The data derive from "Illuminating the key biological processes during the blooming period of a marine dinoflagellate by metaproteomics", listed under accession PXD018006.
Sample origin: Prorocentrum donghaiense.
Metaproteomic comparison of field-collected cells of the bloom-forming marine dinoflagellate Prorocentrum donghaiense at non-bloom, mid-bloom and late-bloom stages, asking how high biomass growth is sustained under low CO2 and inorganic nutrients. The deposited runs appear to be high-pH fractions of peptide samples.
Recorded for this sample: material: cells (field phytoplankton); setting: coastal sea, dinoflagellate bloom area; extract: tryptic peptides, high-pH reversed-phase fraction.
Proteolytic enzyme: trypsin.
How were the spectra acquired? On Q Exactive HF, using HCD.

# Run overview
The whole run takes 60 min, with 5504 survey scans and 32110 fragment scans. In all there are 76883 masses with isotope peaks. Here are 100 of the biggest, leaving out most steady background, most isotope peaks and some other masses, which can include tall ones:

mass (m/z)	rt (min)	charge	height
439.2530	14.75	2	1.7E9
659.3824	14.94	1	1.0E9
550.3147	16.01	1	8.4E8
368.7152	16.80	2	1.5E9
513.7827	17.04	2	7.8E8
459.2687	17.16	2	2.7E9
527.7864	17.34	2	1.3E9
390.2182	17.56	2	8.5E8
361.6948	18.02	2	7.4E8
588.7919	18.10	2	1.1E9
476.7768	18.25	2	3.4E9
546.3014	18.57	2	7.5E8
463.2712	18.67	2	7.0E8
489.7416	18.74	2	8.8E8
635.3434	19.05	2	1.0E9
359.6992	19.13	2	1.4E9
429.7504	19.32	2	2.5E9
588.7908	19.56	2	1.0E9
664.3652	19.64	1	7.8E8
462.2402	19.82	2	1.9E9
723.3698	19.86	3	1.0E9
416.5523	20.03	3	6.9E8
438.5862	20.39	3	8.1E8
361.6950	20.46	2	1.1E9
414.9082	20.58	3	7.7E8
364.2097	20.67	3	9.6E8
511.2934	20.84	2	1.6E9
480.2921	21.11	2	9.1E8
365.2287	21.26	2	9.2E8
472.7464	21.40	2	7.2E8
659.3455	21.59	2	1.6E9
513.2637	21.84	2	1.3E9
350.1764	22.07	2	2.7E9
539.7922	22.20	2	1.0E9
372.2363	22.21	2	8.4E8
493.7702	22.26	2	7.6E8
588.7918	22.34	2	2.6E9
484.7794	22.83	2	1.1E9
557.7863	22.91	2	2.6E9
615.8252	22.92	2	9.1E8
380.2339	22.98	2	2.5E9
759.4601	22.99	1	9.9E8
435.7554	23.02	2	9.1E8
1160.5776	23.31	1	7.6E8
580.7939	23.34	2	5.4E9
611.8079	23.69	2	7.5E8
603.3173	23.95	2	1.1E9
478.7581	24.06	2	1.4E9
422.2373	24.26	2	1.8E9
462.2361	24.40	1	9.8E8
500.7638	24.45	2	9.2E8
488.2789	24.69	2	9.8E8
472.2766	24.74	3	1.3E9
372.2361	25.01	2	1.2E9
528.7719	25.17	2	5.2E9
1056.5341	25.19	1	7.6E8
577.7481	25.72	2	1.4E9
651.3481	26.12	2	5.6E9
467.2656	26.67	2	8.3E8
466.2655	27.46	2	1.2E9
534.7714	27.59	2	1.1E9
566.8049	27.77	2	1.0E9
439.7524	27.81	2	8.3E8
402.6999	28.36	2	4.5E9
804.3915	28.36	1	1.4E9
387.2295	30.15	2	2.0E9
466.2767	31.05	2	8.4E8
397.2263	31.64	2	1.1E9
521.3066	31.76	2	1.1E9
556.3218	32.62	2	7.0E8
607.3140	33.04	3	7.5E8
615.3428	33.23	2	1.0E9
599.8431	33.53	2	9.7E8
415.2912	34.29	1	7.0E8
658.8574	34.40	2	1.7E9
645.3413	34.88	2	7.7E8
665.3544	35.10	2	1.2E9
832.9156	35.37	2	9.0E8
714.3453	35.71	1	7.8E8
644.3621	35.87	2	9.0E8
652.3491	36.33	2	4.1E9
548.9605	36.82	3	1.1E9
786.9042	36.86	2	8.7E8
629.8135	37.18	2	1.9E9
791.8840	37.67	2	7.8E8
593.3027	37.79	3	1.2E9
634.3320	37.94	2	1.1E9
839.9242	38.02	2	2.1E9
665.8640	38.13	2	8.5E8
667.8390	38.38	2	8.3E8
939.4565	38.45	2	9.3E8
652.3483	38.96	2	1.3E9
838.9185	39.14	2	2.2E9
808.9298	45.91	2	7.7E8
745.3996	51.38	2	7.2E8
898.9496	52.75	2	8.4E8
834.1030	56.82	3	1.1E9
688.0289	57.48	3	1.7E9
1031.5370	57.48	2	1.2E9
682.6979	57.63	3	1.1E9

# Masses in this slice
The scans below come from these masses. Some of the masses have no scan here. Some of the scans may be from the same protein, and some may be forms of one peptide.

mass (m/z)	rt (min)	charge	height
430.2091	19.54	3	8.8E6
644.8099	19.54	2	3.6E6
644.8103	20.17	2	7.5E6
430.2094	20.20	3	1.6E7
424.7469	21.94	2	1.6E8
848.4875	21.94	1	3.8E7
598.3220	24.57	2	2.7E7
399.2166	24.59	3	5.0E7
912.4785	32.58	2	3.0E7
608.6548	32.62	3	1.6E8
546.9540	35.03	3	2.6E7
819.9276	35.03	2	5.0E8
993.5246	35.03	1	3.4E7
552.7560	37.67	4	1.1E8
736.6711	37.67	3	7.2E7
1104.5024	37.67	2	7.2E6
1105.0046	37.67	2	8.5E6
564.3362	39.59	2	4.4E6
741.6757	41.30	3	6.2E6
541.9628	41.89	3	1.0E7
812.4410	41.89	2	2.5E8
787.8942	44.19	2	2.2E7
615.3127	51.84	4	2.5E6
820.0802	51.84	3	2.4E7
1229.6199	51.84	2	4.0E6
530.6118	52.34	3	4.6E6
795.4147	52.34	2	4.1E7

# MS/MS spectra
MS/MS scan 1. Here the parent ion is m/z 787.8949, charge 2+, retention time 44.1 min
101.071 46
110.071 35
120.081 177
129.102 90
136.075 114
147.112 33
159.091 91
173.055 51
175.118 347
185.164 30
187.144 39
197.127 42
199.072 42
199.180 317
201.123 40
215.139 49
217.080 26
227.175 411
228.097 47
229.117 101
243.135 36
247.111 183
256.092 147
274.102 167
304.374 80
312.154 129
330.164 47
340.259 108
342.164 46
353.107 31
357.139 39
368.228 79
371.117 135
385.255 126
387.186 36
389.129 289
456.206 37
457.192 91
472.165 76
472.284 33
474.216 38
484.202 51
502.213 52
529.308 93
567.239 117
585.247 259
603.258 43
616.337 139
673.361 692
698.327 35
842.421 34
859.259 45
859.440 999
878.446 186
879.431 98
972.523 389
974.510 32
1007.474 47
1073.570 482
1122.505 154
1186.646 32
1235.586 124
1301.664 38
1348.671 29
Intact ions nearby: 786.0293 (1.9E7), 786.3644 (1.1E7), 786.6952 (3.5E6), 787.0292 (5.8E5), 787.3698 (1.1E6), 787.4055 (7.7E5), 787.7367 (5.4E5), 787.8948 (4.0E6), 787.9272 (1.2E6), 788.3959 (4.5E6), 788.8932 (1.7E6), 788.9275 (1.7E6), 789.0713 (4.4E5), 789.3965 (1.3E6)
Matches: {"DGTDLTIWGSGSPLR": "very high"}
Protein: GDP-L-fucose synthase (PCOR1329_LOCUS82281, A0ABN9Y4F7, Prorocentrum cordatum)
Labelled peaks:
159.091  Imm-W
173.055  b2
175.118  y1
187.144  int LT-CO
197.127  int LT-H2O
199.072  int TD-H2O
201.123  int DL-CO
215.139  int LT
217.080  int TD
229.117  int DL
256.092  b3-H2O
274.102  b3
312.154  int TDL-H2O
330.164  int TDL
368.228  y3-NH3
371.117  b4-H2O
385.255  y3
387.186  int GTDL
389.129  b4
472.284  y4
474.216  a5
484.202  b5-H2O
502.213  b5
529.308  y5
585.247  b6-H2O
603.258  b6
616.337  y6
673.361  y7
698.327  b7-H2O
859.440  y8
972.523  y9
1073.570  y10
1186.646  y11

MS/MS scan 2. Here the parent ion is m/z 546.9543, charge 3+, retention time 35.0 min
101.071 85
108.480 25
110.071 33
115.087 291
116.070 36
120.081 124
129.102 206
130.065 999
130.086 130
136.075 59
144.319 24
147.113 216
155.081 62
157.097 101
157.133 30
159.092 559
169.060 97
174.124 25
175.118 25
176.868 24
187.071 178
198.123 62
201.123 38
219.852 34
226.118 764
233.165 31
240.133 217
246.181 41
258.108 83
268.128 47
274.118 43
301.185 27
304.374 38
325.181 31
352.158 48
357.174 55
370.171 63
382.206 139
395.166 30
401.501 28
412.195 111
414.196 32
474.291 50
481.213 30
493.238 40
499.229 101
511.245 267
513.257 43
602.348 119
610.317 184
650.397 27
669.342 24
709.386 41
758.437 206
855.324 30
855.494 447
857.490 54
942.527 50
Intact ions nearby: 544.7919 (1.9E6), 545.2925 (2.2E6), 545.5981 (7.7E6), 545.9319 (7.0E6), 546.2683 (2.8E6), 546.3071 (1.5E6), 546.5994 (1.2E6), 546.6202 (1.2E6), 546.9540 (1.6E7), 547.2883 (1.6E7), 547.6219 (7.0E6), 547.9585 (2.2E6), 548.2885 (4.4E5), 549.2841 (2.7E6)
Matches: {"EGVPQWSPGVQEVVK": "very high"}
Protein: a variant or close relative of phosphoserine phosphatase (PCOR1329_LOCUS36583, A0ABN9T8E8, Prorocentrum cordatum)
Labelled peaks:
101.071  Imm-Q
129.102  y1-H2O
130.086  y1-NH3
147.113  y1
159.092  Imm-W
169.060  b2-H2O
187.071  b2
246.181  y2
268.128  b3-H2O
357.174  int VQE
382.206  int GVPQ
412.195  int PQW
414.196  int GVQE
474.291  y4
493.238  b5-H2O
499.229  int PQWS
511.245  b5
602.348  y5
610.317  int PGVQEV
758.437  y7
855.494  y8
942.527  y9

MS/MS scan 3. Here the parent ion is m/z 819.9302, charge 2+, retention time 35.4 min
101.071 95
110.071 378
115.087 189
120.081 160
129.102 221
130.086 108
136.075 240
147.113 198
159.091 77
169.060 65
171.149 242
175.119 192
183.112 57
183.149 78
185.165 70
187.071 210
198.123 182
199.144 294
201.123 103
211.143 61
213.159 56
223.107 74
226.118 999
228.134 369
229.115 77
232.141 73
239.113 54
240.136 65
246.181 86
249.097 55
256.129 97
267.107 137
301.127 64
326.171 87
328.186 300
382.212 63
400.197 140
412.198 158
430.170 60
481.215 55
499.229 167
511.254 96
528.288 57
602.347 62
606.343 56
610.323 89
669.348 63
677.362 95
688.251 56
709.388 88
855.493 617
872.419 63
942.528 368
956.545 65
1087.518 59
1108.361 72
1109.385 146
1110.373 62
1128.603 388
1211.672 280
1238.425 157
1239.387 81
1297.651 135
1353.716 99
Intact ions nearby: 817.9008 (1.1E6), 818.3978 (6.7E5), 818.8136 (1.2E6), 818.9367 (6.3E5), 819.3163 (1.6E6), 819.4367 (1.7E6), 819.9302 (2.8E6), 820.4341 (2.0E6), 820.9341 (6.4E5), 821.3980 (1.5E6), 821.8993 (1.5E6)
Same neutral mass as scan 2, in a different charge state and at about the same time. Recurring here: that scan's b2, b5, y1, y2, y5, y8 and y9.
Matches: {"EGVPQWSPGVQEVVK": "very high"}
Protein: a variant or close relative of phosphoserine phosphatase (PCOR1329_LOCUS36583, A0ABN9T8E8, Prorocentrum cordatum)
Labelled peaks:
101.071  Imm-Q
129.102  y1-H2O
130.086  y1-NH3
147.113  y1
159.091  Imm-W
169.060  b2-H2O
187.071  b2
246.181  y2
328.186  int EVV
412.198  int PQW
499.229  int PQWS
511.254  b5
602.347  y5
610.323  int PGVQEV
677.362  y12++
855.493  y8
942.528  y9
1128.603  y10
1353.716  y12

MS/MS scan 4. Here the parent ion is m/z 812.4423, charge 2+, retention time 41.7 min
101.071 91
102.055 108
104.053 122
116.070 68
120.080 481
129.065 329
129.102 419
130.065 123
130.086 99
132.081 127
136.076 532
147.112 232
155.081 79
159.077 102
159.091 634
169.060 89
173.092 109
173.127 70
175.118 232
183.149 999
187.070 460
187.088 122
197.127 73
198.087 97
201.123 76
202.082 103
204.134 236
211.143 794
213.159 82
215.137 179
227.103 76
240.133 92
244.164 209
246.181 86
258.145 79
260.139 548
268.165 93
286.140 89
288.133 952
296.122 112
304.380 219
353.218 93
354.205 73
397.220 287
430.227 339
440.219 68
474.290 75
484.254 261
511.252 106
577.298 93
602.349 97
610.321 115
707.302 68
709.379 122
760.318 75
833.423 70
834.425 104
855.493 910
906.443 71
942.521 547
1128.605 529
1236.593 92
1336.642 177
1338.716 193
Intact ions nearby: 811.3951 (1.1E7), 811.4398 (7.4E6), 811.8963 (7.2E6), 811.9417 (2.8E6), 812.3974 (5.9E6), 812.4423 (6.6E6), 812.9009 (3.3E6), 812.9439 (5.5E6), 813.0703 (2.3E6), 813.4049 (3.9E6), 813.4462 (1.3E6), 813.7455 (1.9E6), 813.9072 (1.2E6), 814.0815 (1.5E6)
Matches: {"EGVPLWSPGVQEVVK": "very high"}
Protein: phosphoserine phosphatase (PCOR1329_LOCUS36583, A0ABN9T8E8, Prorocentrum cordatum)
Labelled peaks:
101.071  Imm-Q
102.055  a1
129.102  y1-H2O
130.086  y1-NH3
147.112  y1
159.077  a2
159.091  Imm-W
169.060  b2-H2O
187.070  b2
246.181  y2
258.145  a3
286.140  b3
397.220  int PLW
474.290  y4
484.254  int PLWS
511.252  int PGVQE
602.349  y5
610.321  int PGVQEV
855.493  y8
942.521  y9
1128.605  y10

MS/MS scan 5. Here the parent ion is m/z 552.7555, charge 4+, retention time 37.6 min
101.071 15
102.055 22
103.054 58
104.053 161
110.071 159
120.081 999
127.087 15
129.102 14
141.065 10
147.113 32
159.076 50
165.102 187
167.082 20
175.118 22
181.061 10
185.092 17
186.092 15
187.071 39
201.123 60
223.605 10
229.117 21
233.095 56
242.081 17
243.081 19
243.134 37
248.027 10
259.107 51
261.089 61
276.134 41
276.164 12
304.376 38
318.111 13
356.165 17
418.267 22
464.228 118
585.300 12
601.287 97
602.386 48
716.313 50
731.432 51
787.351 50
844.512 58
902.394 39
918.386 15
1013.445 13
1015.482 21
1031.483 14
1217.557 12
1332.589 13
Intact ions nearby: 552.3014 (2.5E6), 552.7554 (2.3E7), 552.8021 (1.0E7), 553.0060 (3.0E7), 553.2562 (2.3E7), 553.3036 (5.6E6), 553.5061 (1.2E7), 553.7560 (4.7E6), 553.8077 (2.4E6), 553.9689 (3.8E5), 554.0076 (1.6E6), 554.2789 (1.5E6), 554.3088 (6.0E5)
Matches: {"FQDAMADRLQ[Deamidated]LMADHGMTR": "low", "FQDAMADRLQLMADHGMTR selected as M+1": "very low"}
A deamidated peptide is hard to tell from a heavier isotope of the unmodified one.
Protein: phosphoserine phosphatase (PCOR1329_LOCUS36583, A0ABN9T8E8, Prorocentrum cordatum)
Labelled peaks (top candidate):
101.071  Imm-Q
104.053  Imm-M
110.071  Imm-H
120.081  Imm-F
159.076  int DA-CO
175.118  y1
187.071  int DA
233.095  int MT
243.134  int LQ[Deamidated]
259.107  b2-NH3
276.134  b2
276.164  y2
318.111  int DAM
464.228  y4
601.287  y5
716.313  y6
787.351  y7
918.386  y8
1031.483  y9

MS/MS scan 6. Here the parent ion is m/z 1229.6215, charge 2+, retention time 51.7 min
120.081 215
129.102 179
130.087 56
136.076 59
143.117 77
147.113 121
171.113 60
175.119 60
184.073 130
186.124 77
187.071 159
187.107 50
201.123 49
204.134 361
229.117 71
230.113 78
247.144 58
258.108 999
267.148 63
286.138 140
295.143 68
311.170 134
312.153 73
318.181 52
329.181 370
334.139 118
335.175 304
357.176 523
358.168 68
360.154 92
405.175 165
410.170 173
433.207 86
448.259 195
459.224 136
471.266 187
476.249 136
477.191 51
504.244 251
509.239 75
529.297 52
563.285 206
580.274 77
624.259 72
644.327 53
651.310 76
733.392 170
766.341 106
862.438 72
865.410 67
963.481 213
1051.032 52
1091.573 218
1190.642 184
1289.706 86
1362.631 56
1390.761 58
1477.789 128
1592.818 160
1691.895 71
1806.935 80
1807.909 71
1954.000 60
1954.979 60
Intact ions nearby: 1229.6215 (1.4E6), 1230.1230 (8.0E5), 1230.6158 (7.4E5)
Matches: {"ADAVFFDVDSTVVKTEGIDLMGK selected as M+1": "very high"}
Protein: phosphoserine phosphatase (PCOR1329_LOCUS36583, A0ABN9T8E8, Prorocentrum cordatum)
Labelled peaks:
120.081  Imm-F
129.102  y1-H2O
130.087  y1-NH3
143.117  int AV-CO
147.113  y1
171.113  int AV
186.124  y2-H2O
187.071  b2
187.107  y2-NH3
201.123  int TV
204.134  y2
229.117  int ID
230.113  a3
247.144  int VF
258.108  b3
267.148  int FF-CO
286.138  int DAV
295.143  int FF
318.181  int AVF
329.181  a4
335.175  y3
357.176  b4
410.170  int FFD
433.207  int DAVF
448.259  y4
476.249  a5
504.244  b5
509.239  int VFFD
563.285  y5
651.310  b6
733.392  y7
766.341  b7
862.438  y8
865.410  b8
963.481  y9
1051.032  y19++
1091.573  y10
1190.642  y11
1289.706  y12
1390.761  y13
1477.789  y14
1592.818  y15
1691.895  y16

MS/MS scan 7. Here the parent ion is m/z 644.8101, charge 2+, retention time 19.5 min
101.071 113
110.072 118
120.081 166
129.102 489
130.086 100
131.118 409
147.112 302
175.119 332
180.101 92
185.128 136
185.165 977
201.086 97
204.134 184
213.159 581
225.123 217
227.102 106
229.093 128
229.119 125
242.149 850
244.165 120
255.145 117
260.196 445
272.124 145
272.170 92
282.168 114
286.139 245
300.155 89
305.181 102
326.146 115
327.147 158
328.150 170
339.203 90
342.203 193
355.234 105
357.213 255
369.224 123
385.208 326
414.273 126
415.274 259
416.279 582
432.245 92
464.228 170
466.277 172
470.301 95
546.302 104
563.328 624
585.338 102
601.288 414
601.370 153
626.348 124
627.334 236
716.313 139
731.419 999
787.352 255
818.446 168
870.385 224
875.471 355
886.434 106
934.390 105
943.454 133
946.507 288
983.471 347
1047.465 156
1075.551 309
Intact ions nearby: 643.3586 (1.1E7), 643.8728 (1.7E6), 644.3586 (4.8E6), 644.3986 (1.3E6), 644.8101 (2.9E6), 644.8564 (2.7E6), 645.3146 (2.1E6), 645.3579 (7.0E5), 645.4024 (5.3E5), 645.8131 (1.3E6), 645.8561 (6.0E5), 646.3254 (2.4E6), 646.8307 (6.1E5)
Matches: {"LQLM[Oxidation]ADHGMTR": "very high"}
Protein: phosphoserine phosphatase (PCOR1329_LOCUS36583, A0ABN9T8E8, Prorocentrum cordatum)
Labelled peaks:
101.071  Imm-Q
110.072  Imm-H
175.119  y1
225.123  b2-NH3
242.149  b2
355.234  b3
464.228  y4
601.288  y5
716.313  y6
787.352  y7
870.385  y8-CH4SO
934.390  y8
983.471  y9-CH4SO
1047.465  y9

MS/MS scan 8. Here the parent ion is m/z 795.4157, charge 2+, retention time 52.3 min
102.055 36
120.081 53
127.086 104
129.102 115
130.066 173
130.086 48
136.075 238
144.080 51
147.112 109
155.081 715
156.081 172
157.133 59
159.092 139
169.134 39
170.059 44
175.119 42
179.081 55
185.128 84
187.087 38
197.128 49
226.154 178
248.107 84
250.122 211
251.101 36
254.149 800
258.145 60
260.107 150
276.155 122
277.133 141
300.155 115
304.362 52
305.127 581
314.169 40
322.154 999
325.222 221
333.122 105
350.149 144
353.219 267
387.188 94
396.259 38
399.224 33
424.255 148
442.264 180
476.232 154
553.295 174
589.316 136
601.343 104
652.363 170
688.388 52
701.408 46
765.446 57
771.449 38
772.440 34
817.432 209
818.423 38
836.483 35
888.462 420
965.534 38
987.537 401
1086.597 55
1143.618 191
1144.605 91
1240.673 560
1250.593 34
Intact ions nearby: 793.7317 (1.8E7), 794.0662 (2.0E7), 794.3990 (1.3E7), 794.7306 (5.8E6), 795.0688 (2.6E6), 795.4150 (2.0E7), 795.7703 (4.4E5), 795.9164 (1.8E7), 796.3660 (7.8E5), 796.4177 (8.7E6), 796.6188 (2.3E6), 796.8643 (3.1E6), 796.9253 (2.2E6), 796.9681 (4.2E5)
Matches: no reliable match

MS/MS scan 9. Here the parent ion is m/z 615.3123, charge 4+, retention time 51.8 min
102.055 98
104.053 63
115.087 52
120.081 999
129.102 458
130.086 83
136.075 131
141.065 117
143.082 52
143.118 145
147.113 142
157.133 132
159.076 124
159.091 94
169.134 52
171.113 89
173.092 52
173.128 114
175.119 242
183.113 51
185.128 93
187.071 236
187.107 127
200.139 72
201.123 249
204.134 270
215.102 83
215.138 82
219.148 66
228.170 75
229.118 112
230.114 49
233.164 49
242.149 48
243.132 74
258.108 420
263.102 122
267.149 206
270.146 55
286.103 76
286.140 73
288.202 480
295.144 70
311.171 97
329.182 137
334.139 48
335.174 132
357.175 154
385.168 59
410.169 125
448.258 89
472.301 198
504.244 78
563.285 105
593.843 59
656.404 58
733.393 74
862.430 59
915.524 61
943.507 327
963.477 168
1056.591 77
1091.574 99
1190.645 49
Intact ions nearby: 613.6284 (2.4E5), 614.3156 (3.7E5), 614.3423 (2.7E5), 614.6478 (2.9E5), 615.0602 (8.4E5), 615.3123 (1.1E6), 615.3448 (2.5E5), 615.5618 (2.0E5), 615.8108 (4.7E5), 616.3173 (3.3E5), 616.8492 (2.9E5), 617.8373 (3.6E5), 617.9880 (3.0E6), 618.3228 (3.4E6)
Matches: {"ADAVFFDVDSTVVKTEGIDLMGK selected as M+1": "very high"}
Protein: phosphoserine phosphatase (PCOR1329_LOCUS36583, A0ABN9T8E8, Prorocentrum cordatum)
Labelled peaks:
102.055  Imm-E
104.053  Imm-M
120.081  Imm-F
129.102  y1-H2O
130.086  y1-NH3
143.118  int AV-CO
147.113  y1
159.076  a2
171.113  int AV
173.128  int TV-CO
183.113  int TV-H2O
187.071  b2
187.107  y2-NH3
201.123  int TV
204.134  y2
215.102  int DV
228.170  int VK
229.118  int ID
230.114  a3
258.108  b3
263.102  int FD
267.149  int FF-CO
286.140  int DAV
295.144  int FF
329.182  a4
335.174  y3
357.175  b4
410.169  int FFD
448.258  y4
504.244  b5
563.285  y5
733.393  y7
862.430  y8
963.477  y9
1091.574  y10
1190.645  y11

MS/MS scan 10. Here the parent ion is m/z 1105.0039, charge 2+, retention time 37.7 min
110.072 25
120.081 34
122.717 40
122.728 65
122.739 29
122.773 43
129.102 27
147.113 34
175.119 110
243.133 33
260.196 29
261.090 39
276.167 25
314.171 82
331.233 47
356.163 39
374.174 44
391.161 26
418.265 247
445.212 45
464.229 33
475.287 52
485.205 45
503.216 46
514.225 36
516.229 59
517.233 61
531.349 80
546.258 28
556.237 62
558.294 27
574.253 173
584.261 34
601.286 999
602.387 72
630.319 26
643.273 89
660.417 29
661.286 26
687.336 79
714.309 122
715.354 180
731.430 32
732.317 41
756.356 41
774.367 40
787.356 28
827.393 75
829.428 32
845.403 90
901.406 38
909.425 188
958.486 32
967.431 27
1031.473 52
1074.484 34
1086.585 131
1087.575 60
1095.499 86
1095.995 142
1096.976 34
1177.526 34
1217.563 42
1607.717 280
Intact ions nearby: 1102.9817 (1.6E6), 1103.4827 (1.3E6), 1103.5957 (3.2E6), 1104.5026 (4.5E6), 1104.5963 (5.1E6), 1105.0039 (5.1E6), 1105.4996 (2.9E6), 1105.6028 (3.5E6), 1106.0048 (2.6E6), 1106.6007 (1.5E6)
Matches: {"FQDAMADRLQ[Deamidated]LMADHGMTR selected as M+1": "moderate"}
Protein: phosphoserine phosphatase (PCOR1329_LOCUS36583, A0ABN9T8E8, Prorocentrum cordatum), if the peptide is right
Labelled peaks:
110.072  Imm-H
120.081  Imm-F
175.119  y1
243.133  int LQ[Deamidated]
276.167  y2
374.174  int Q[Deamidated]LM
391.161  b3
445.212  int Q[Deamidated]LMA
464.229  y4
516.229  b9-NH3++
584.261  y5-NH3
601.286  y5
715.354  y12++
787.356  y7
901.406  b16++
909.425  y16++
1031.473  y9
1095.499  p-H2O++
1095.995  p-NH3++
1177.526  b10
1607.717  b14

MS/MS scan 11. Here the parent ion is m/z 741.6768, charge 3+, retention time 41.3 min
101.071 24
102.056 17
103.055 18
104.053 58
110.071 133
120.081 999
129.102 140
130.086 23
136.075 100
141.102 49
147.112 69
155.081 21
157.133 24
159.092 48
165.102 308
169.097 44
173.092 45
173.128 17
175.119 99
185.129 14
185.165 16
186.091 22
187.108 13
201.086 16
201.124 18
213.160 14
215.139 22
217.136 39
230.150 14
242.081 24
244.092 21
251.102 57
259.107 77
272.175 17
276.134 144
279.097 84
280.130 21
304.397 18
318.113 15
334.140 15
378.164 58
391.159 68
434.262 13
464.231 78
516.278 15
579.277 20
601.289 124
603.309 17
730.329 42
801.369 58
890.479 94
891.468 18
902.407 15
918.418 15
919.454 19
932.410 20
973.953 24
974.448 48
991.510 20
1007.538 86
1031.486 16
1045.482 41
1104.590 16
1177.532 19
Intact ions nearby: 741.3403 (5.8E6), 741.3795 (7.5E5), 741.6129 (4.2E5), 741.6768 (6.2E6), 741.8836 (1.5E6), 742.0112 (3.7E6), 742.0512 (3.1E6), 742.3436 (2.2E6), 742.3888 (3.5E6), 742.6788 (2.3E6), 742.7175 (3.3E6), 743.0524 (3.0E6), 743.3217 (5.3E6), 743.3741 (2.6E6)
Matches: {"FQDAMADRLELMAEHGMTR selected as M+1": "very high"}
Protein: a variant or close relative of phosphoserine phosphatase (PCOR1329_LOCUS36583, A0ABN9T8E8, Prorocentrum cordatum)
Labelled peaks:
101.071  Imm-Q
102.056  Imm-E
104.053  Imm-M
110.071  Imm-H
120.081  Imm-F
173.092  int AE-CO
175.119  y1
201.086  int AE
244.092  int QD
259.107  b2-NH3
276.134  b2
318.113  int DAM
391.159  b3
464.231  y4
601.289  y5
730.329  y6
801.369  y7
932.410  y8
973.953  y17++
974.448  y17++ isotope
1045.482  y9
1177.532  b10

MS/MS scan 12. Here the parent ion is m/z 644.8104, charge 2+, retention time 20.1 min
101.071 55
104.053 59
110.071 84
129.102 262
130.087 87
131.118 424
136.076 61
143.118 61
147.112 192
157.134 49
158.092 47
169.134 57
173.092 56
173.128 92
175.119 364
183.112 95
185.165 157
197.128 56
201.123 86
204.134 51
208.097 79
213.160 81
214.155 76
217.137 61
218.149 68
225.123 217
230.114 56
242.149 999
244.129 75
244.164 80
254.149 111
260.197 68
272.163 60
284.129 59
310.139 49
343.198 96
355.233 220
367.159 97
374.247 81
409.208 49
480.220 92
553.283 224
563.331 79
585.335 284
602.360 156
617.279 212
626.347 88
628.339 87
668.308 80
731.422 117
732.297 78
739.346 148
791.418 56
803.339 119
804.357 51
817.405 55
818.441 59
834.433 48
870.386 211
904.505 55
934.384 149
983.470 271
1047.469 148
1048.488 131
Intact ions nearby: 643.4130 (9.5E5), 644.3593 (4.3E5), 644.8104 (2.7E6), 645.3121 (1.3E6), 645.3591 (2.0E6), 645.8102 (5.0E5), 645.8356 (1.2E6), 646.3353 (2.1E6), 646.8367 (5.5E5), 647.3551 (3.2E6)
The same precursor as scan 7. A modification may sit on another residue here, which would move the fragments between the two sites. The peaks in common include that scan's b2, b3, y1, y8 and y9.
Matches: {"LQLMADHGM[Oxidation]TR": "very high"}
Protein: phosphoserine phosphatase (PCOR1329_LOCUS36583, A0ABN9T8E8, Prorocentrum cordatum)
Labelled peaks:
101.071  Imm-Q
104.053  Imm-M
110.071  Imm-H
158.092  y1-NH3
175.119  y1
214.155  a2
225.123  b2-NH3
242.149  b2
355.233  b3
480.220  y4
553.283  y5-CH4SO
617.279  y5
668.308  y6-CH4SO
732.297  y6
739.346  y7-CH4SO
803.339  y7
870.386  y8-CH4SO
934.384  y8
983.470  y9-CH4SO
1047.469  y9

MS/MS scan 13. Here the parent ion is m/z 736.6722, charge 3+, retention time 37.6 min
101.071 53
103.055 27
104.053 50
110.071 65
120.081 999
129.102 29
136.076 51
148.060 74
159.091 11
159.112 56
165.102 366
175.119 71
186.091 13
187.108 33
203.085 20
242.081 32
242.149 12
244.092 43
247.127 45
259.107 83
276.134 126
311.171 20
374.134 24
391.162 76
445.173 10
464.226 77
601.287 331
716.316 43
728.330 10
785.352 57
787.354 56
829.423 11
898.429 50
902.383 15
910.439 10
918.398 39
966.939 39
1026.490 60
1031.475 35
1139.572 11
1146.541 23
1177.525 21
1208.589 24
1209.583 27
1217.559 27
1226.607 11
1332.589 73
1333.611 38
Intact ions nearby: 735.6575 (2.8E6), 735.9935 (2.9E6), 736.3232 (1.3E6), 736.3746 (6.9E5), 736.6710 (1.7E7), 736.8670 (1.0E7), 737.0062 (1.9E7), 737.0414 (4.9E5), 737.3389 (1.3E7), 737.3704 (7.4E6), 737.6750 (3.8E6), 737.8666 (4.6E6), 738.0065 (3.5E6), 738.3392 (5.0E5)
Against scan 7, the neutral mass is about 919.39 Da heavier. The peaks in common include that scan's y1, y4, y5, y6 and y7.
Matches: {"FQDAMADRLQ[Deamidated]LMADHGMTR": "high"}
Protein: phosphoserine phosphatase (PCOR1329_LOCUS36583, A0ABN9T8E8, Prorocentrum cordatum)
Labelled peaks:
101.071  Imm-Q
104.053  Imm-M
110.071  Imm-H
120.081  Imm-F
175.119  y1
203.085  int AM
244.092  int QD
259.107  b2-NH3
276.134  b2
374.134  b3-NH3
391.162  b3
445.173  b4-NH3
464.226  y4
601.287  y5
716.316  y6
787.354  y7
918.398  y8
966.939  b17++
1031.475  y9
1177.525  b10

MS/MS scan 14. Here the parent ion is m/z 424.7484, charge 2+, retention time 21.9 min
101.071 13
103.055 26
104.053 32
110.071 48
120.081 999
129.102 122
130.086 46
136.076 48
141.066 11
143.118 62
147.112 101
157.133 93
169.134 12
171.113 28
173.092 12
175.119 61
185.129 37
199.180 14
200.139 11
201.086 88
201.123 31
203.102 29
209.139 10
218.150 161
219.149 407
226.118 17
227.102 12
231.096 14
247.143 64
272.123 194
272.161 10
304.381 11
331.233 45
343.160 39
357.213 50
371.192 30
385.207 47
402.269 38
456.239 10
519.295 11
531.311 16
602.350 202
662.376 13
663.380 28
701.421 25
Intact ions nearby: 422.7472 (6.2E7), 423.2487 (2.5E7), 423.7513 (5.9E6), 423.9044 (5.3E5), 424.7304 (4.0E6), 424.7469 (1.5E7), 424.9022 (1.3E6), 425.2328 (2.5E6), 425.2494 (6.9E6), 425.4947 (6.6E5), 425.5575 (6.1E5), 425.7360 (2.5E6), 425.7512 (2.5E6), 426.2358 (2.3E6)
Matches: {"FVAEAIAK": "very high"}
Protein: GDP-L-fucose synthase (PCOR1329_LOCUS82281, A0ABN9Y4F7, Prorocentrum cordatum)
Labelled peaks:
120.081  Imm-F
129.102  y1-H2O
130.086  y1-NH3
143.118  int VA-CO
147.112  y1
157.133  int AI-CO
171.113  int VA
173.092  int AE-CO
185.129  int AI
200.139  y2-H2O
201.086  int AE
201.123  y2-NH3
218.150  y2
219.149  a2
247.143  b2
272.123  int AEA
331.233  y3
371.192  int VAEA
385.207  int AEAI
402.269  y4
531.311  y5
602.350  y6
701.421  y7

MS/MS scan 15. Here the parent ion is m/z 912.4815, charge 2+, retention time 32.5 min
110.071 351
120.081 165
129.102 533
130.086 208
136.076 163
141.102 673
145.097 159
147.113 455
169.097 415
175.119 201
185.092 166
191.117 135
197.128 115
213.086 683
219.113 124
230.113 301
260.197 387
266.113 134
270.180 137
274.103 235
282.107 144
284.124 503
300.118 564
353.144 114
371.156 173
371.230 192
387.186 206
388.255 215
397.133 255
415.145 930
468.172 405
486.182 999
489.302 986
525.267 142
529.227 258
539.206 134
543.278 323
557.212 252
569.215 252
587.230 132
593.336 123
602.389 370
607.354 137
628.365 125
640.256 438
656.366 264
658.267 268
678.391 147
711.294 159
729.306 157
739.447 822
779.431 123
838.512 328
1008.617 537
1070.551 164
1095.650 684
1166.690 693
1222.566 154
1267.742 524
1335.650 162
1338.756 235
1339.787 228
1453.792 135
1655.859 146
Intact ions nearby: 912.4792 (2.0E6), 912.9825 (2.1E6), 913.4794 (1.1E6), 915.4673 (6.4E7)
Matches: {"APDSDATASGLVHITQIK": "very high"}
Protein: S1 motif domain-containing protein (PCOR1329_LOCUS49238, A0ABN9UK49, Prorocentrum cordatum)
Labelled peaks:
110.071  Imm-H
129.102  y1-H2O
130.086  y1-NH3
141.102  a2
147.113  y1
169.097  b2
185.092  int PD-CO
213.086  int PD
230.113  int TQ
260.197  y2
266.113  b3-H2O
270.180  int GLV
274.103  int SDA
282.107  int PDS-H2O
284.124  b3
300.118  int PDS
353.144  b4-H2O
371.156  b4
371.230  y3-NH3
388.255  y3
415.145  int PDSD
468.172  b5-H2O
486.182  b5
489.302  y4
539.206  b6-H2O
587.230  int PDSDAT
602.389  y5
640.256  b7-H2O
658.267  b7
711.294  b8-H2O
729.306  b8
739.447  y6
838.512  y7
1008.617  y9
1095.650  y10
1166.690  y11
1222.566  b13
1267.742  y12
1335.650  b14
1453.792  y14
1655.859  y16

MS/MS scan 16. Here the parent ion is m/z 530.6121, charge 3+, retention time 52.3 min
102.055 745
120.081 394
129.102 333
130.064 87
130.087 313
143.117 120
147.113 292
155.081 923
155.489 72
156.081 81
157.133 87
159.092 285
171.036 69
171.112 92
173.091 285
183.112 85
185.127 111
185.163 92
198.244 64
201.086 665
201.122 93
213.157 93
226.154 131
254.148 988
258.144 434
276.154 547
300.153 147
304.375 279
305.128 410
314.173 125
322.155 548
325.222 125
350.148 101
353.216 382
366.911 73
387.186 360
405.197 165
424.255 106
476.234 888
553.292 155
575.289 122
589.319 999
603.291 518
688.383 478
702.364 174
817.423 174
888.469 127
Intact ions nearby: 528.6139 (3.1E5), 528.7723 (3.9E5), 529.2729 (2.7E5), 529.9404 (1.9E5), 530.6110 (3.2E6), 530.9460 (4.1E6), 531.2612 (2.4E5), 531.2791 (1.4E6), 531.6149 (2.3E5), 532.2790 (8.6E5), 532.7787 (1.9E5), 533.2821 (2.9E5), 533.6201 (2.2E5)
Matches: unknown

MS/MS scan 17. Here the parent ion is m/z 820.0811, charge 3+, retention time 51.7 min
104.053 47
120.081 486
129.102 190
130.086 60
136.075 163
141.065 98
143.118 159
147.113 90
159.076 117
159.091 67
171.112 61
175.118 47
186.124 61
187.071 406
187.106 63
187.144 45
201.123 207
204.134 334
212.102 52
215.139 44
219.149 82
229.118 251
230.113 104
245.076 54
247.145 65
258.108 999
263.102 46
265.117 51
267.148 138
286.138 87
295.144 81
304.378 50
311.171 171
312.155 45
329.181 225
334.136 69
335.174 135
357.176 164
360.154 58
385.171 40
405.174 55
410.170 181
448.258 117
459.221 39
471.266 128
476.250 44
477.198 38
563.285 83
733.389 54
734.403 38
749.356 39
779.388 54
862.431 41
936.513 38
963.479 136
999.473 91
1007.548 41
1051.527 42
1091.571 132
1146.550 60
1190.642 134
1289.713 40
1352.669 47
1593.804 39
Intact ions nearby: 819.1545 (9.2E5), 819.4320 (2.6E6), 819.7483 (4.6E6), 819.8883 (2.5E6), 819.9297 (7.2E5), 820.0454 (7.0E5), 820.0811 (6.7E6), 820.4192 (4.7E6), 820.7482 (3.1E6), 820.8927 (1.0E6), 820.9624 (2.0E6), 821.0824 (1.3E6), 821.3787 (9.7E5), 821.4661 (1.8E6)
Matches: {"ADAVFFDVDSTVVKTEGIDLMGK selected as M+1": "very high"}
Protein: phosphoserine phosphatase (PCOR1329_LOCUS36583, A0ABN9T8E8, Prorocentrum cordatum)
Labelled peaks:
104.053  Imm-M
120.081  Imm-F
129.102  y1-H2O
130.086  y1-NH3
143.118  int AV-CO
147.113  y1
159.076  a2
171.112  int AV
186.124  y2-H2O
187.071  b2
187.106  y2-NH3
201.123  int TV
204.134  y2
219.149  int VF-CO
229.118  int ID
230.113  a3
247.145  int VF
258.108  b3
263.102  int FD
267.148  int FF-CO
286.138  int DAV
295.144  int FF
329.181  a4
335.174  y3
357.176  b4
410.170  int FFD
448.258  y4
477.198  int FDVD
563.285  y5
733.389  y7
862.431  y8
963.479  y9
1091.571  y10
1190.642  y11
1289.713  y12

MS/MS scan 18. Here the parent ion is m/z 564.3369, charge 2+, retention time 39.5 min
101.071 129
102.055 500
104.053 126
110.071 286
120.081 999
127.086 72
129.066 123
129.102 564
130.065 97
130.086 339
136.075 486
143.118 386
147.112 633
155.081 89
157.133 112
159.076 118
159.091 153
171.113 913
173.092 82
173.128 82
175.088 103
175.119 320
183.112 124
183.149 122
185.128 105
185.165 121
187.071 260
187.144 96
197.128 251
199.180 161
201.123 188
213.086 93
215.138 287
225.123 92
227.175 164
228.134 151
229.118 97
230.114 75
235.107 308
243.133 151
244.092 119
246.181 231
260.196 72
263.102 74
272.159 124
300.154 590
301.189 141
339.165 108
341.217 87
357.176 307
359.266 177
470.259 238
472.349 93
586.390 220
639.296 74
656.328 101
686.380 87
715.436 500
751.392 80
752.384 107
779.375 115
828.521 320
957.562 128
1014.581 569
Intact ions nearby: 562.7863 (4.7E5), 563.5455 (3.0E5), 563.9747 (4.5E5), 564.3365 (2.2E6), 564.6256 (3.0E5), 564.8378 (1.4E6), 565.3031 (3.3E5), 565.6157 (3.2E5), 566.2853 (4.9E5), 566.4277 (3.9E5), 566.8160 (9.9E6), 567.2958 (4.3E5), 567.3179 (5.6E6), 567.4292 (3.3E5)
Matches: {"LGEIENLLVK": "very high"}
Protein: Uncharacterized protein (PCOR1329_LOCUS1208, A0ABN9PEH6, Prorocentrum cordatum)
Labelled peaks:
102.055  Imm-E
129.102  y1-H2O
130.086  y1-NH3
143.118  a2
147.112  y1
171.113  b2
246.181  y2
272.159  a3
300.154  b3
339.165  int IEN-H2O
341.217  int NLL
357.176  int IEN
359.266  y3
470.259  int IENL
472.349  y4
586.390  y5
639.296  b6-NH3
656.328  b6
715.436  y6
751.392  b7-H2O
752.384  b7-NH3
828.521  y7
957.562  y8
1014.581  y9

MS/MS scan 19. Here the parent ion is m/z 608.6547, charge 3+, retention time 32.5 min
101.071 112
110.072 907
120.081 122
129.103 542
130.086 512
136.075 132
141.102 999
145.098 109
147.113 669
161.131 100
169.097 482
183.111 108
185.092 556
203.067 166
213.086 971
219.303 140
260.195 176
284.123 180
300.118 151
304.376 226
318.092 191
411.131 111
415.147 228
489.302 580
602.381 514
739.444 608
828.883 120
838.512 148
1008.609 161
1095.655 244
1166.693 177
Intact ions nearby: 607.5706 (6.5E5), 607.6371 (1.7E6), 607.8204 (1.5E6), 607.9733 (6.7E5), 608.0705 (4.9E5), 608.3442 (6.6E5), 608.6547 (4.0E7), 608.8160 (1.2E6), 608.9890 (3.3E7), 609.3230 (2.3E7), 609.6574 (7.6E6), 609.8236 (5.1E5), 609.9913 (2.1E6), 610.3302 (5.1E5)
The same neutral mass as scan 15, at another charge and at about the same time. The peaks in common include scan 15's y2, y4, y5, y6, y7, y9, y10 and y11.
Matches: {"APDSDATASGLVHITQIK": "very high"}
Protein: S1 motif domain-containing protein (PCOR1329_LOCUS49238, A0ABN9UK49, Prorocentrum cordatum)
Labelled peaks:
101.071  Imm-Q
110.072  Imm-H
129.103  y1-H2O
130.086  y1-NH3
141.102  a2
147.113  y1
169.097  b2
185.092  int PD-CO
203.067  int DS
213.086  int PD
260.195  y2
284.123  b3
300.118  int PDS
318.092  int DSD
415.147  int PDSD
489.302  y4
602.381  y5
739.444  y6
838.512  y7
1008.609  y9
1095.655  y10
1166.693  y11

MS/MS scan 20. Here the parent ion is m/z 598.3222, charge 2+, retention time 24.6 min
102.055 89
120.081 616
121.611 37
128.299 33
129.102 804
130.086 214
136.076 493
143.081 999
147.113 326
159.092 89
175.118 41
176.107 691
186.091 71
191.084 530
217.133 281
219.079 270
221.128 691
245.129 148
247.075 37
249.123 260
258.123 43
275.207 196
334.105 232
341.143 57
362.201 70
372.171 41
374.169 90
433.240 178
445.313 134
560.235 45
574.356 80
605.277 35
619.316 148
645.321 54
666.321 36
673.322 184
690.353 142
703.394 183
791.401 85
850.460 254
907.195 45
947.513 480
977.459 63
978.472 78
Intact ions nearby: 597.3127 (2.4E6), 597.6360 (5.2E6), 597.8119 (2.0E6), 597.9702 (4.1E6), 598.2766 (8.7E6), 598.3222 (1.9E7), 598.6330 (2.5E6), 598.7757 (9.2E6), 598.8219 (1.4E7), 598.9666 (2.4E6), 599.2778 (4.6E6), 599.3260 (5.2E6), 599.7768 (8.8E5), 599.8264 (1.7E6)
Matches: {"FTPFEEGIKK": "very high"}
Protein: GDP-L-fucose synthase (PCOR1329_LOCUS82281, A0ABN9Y4F7, Prorocentrum cordatum)
Labelled peaks:
102.055  Imm-E
120.081  Imm-F
129.102  y1-H2O
130.086  y1-NH3
147.113  y1
221.128  a2
249.123  b2
275.207  y2
374.169  int PFE
445.313  y4
560.235  int PFEEG
574.356  y5
673.322  int PFEEGI
703.394  y6
850.460  y7
947.513  y8

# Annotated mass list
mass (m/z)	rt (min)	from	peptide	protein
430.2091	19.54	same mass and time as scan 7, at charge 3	LQLM[Oxidation]ADHGMTR	phosphoserine phosphatase (A0ABN9T8E8)
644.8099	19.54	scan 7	LQLM[Oxidation]ADHGMTR	phosphoserine phosphatase (A0ABN9T8E8)
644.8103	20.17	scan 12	LQLMADHGM[Oxidation]TR	phosphoserine phosphatase (A0ABN9T8E8)
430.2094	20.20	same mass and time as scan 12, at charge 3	LQLMADHGM[Oxidation]TR	phosphoserine phosphatase (A0ABN9T8E8)
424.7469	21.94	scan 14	FVAEAIAK	GDP-L-fucose synthase (A0ABN9Y4F7)
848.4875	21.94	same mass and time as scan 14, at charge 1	FVAEAIAK	GDP-L-fucose synthase (A0ABN9Y4F7)
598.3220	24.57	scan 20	FTPFEEGIKK	GDP-L-fucose synthase (A0ABN9Y4F7)
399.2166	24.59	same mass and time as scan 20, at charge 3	FTPFEEGIKK	GDP-L-fucose synthase (A0ABN9Y4F7)
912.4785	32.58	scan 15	APDSDATASGLVHITQIK	S1 motif domain-containing protein (A0ABN9UK49)
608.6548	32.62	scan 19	APDSDATASGLVHITQIK	S1 motif domain-containing protein (A0ABN9UK49)
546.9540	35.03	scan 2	EGVPQWSPGVQEVVK	a variant or close relative of phosphoserine phosphatase (A0ABN9T8E8)
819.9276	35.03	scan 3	EGVPQWSPGVQEVVK	a variant or close relative of phosphoserine phosphatase (A0ABN9T8E8)
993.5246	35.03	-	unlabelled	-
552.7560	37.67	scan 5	FQDAMADRLQ[Deamidated]LMADHGMTR (uncertain)	phosphoserine phosphatase (A0ABN9T8E8)
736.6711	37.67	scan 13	FQDAMADRLQ[Deamidated]LMADHGMTR	phosphoserine phosphatase (A0ABN9T8E8)
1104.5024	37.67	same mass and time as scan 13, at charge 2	FQDAMADRLQ[Deamidated]LMADHGMTR	phosphoserine phosphatase (A0ABN9T8E8)
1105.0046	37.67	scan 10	FQDAMADRLQ[Deamidated]LMADHGMTR selected as M+1 (uncertain)	phosphoserine phosphatase (A0ABN9T8E8), if the peptide is right
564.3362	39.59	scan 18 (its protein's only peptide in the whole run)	LGEIENLLVK	Uncharacterized protein (A0ABN9PEH6) (rests on one peptide)
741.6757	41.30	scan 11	FQDAMADRLELMAEHGMTR selected as M+1	a variant or close relative of phosphoserine phosphatase (A0ABN9T8E8)
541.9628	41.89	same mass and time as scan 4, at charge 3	EGVPLWSPGVQEVVK	phosphoserine phosphatase (A0ABN9T8E8)
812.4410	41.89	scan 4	EGVPLWSPGVQEVVK	phosphoserine phosphatase (A0ABN9T8E8)
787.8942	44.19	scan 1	DGTDLTIWGSGSPLR	GDP-L-fucose synthase (A0ABN9Y4F7)
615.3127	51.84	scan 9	ADAVFFDVDSTVVKTEGIDLMGK selected as M+1	phosphoserine phosphatase (A0ABN9T8E8)
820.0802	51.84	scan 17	ADAVFFDVDSTVVKTEGIDLMGK selected as M+1	phosphoserine phosphatase (A0ABN9T8E8)
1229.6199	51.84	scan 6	ADAVFFDVDSTVVKTEGIDLMGK selected as M+1	phosphoserine phosphatase (A0ABN9T8E8)
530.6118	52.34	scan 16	unlabelled	-
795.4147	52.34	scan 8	unlabelled	-

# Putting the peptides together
- Scans 1, 14 and 20: 3 peptides of GDP-L-fucose synthase (PCOR1329_LOCUS82281, A0ABN9Y4F7, Prorocentrum cordatum). These scans cover residues 196-210, 249-256 and 293-302 of its 316 residues.
- Scans 2, 3, 4, 5, 6, 7, 9, 11, 12, 13 and 17: 6 peptides of phosphoserine phosphatase (PCOR1329_LOCUS36583, A0ABN9T8E8, Prorocentrum cordatum) or of its close relatives. Scan 10 may belong here too.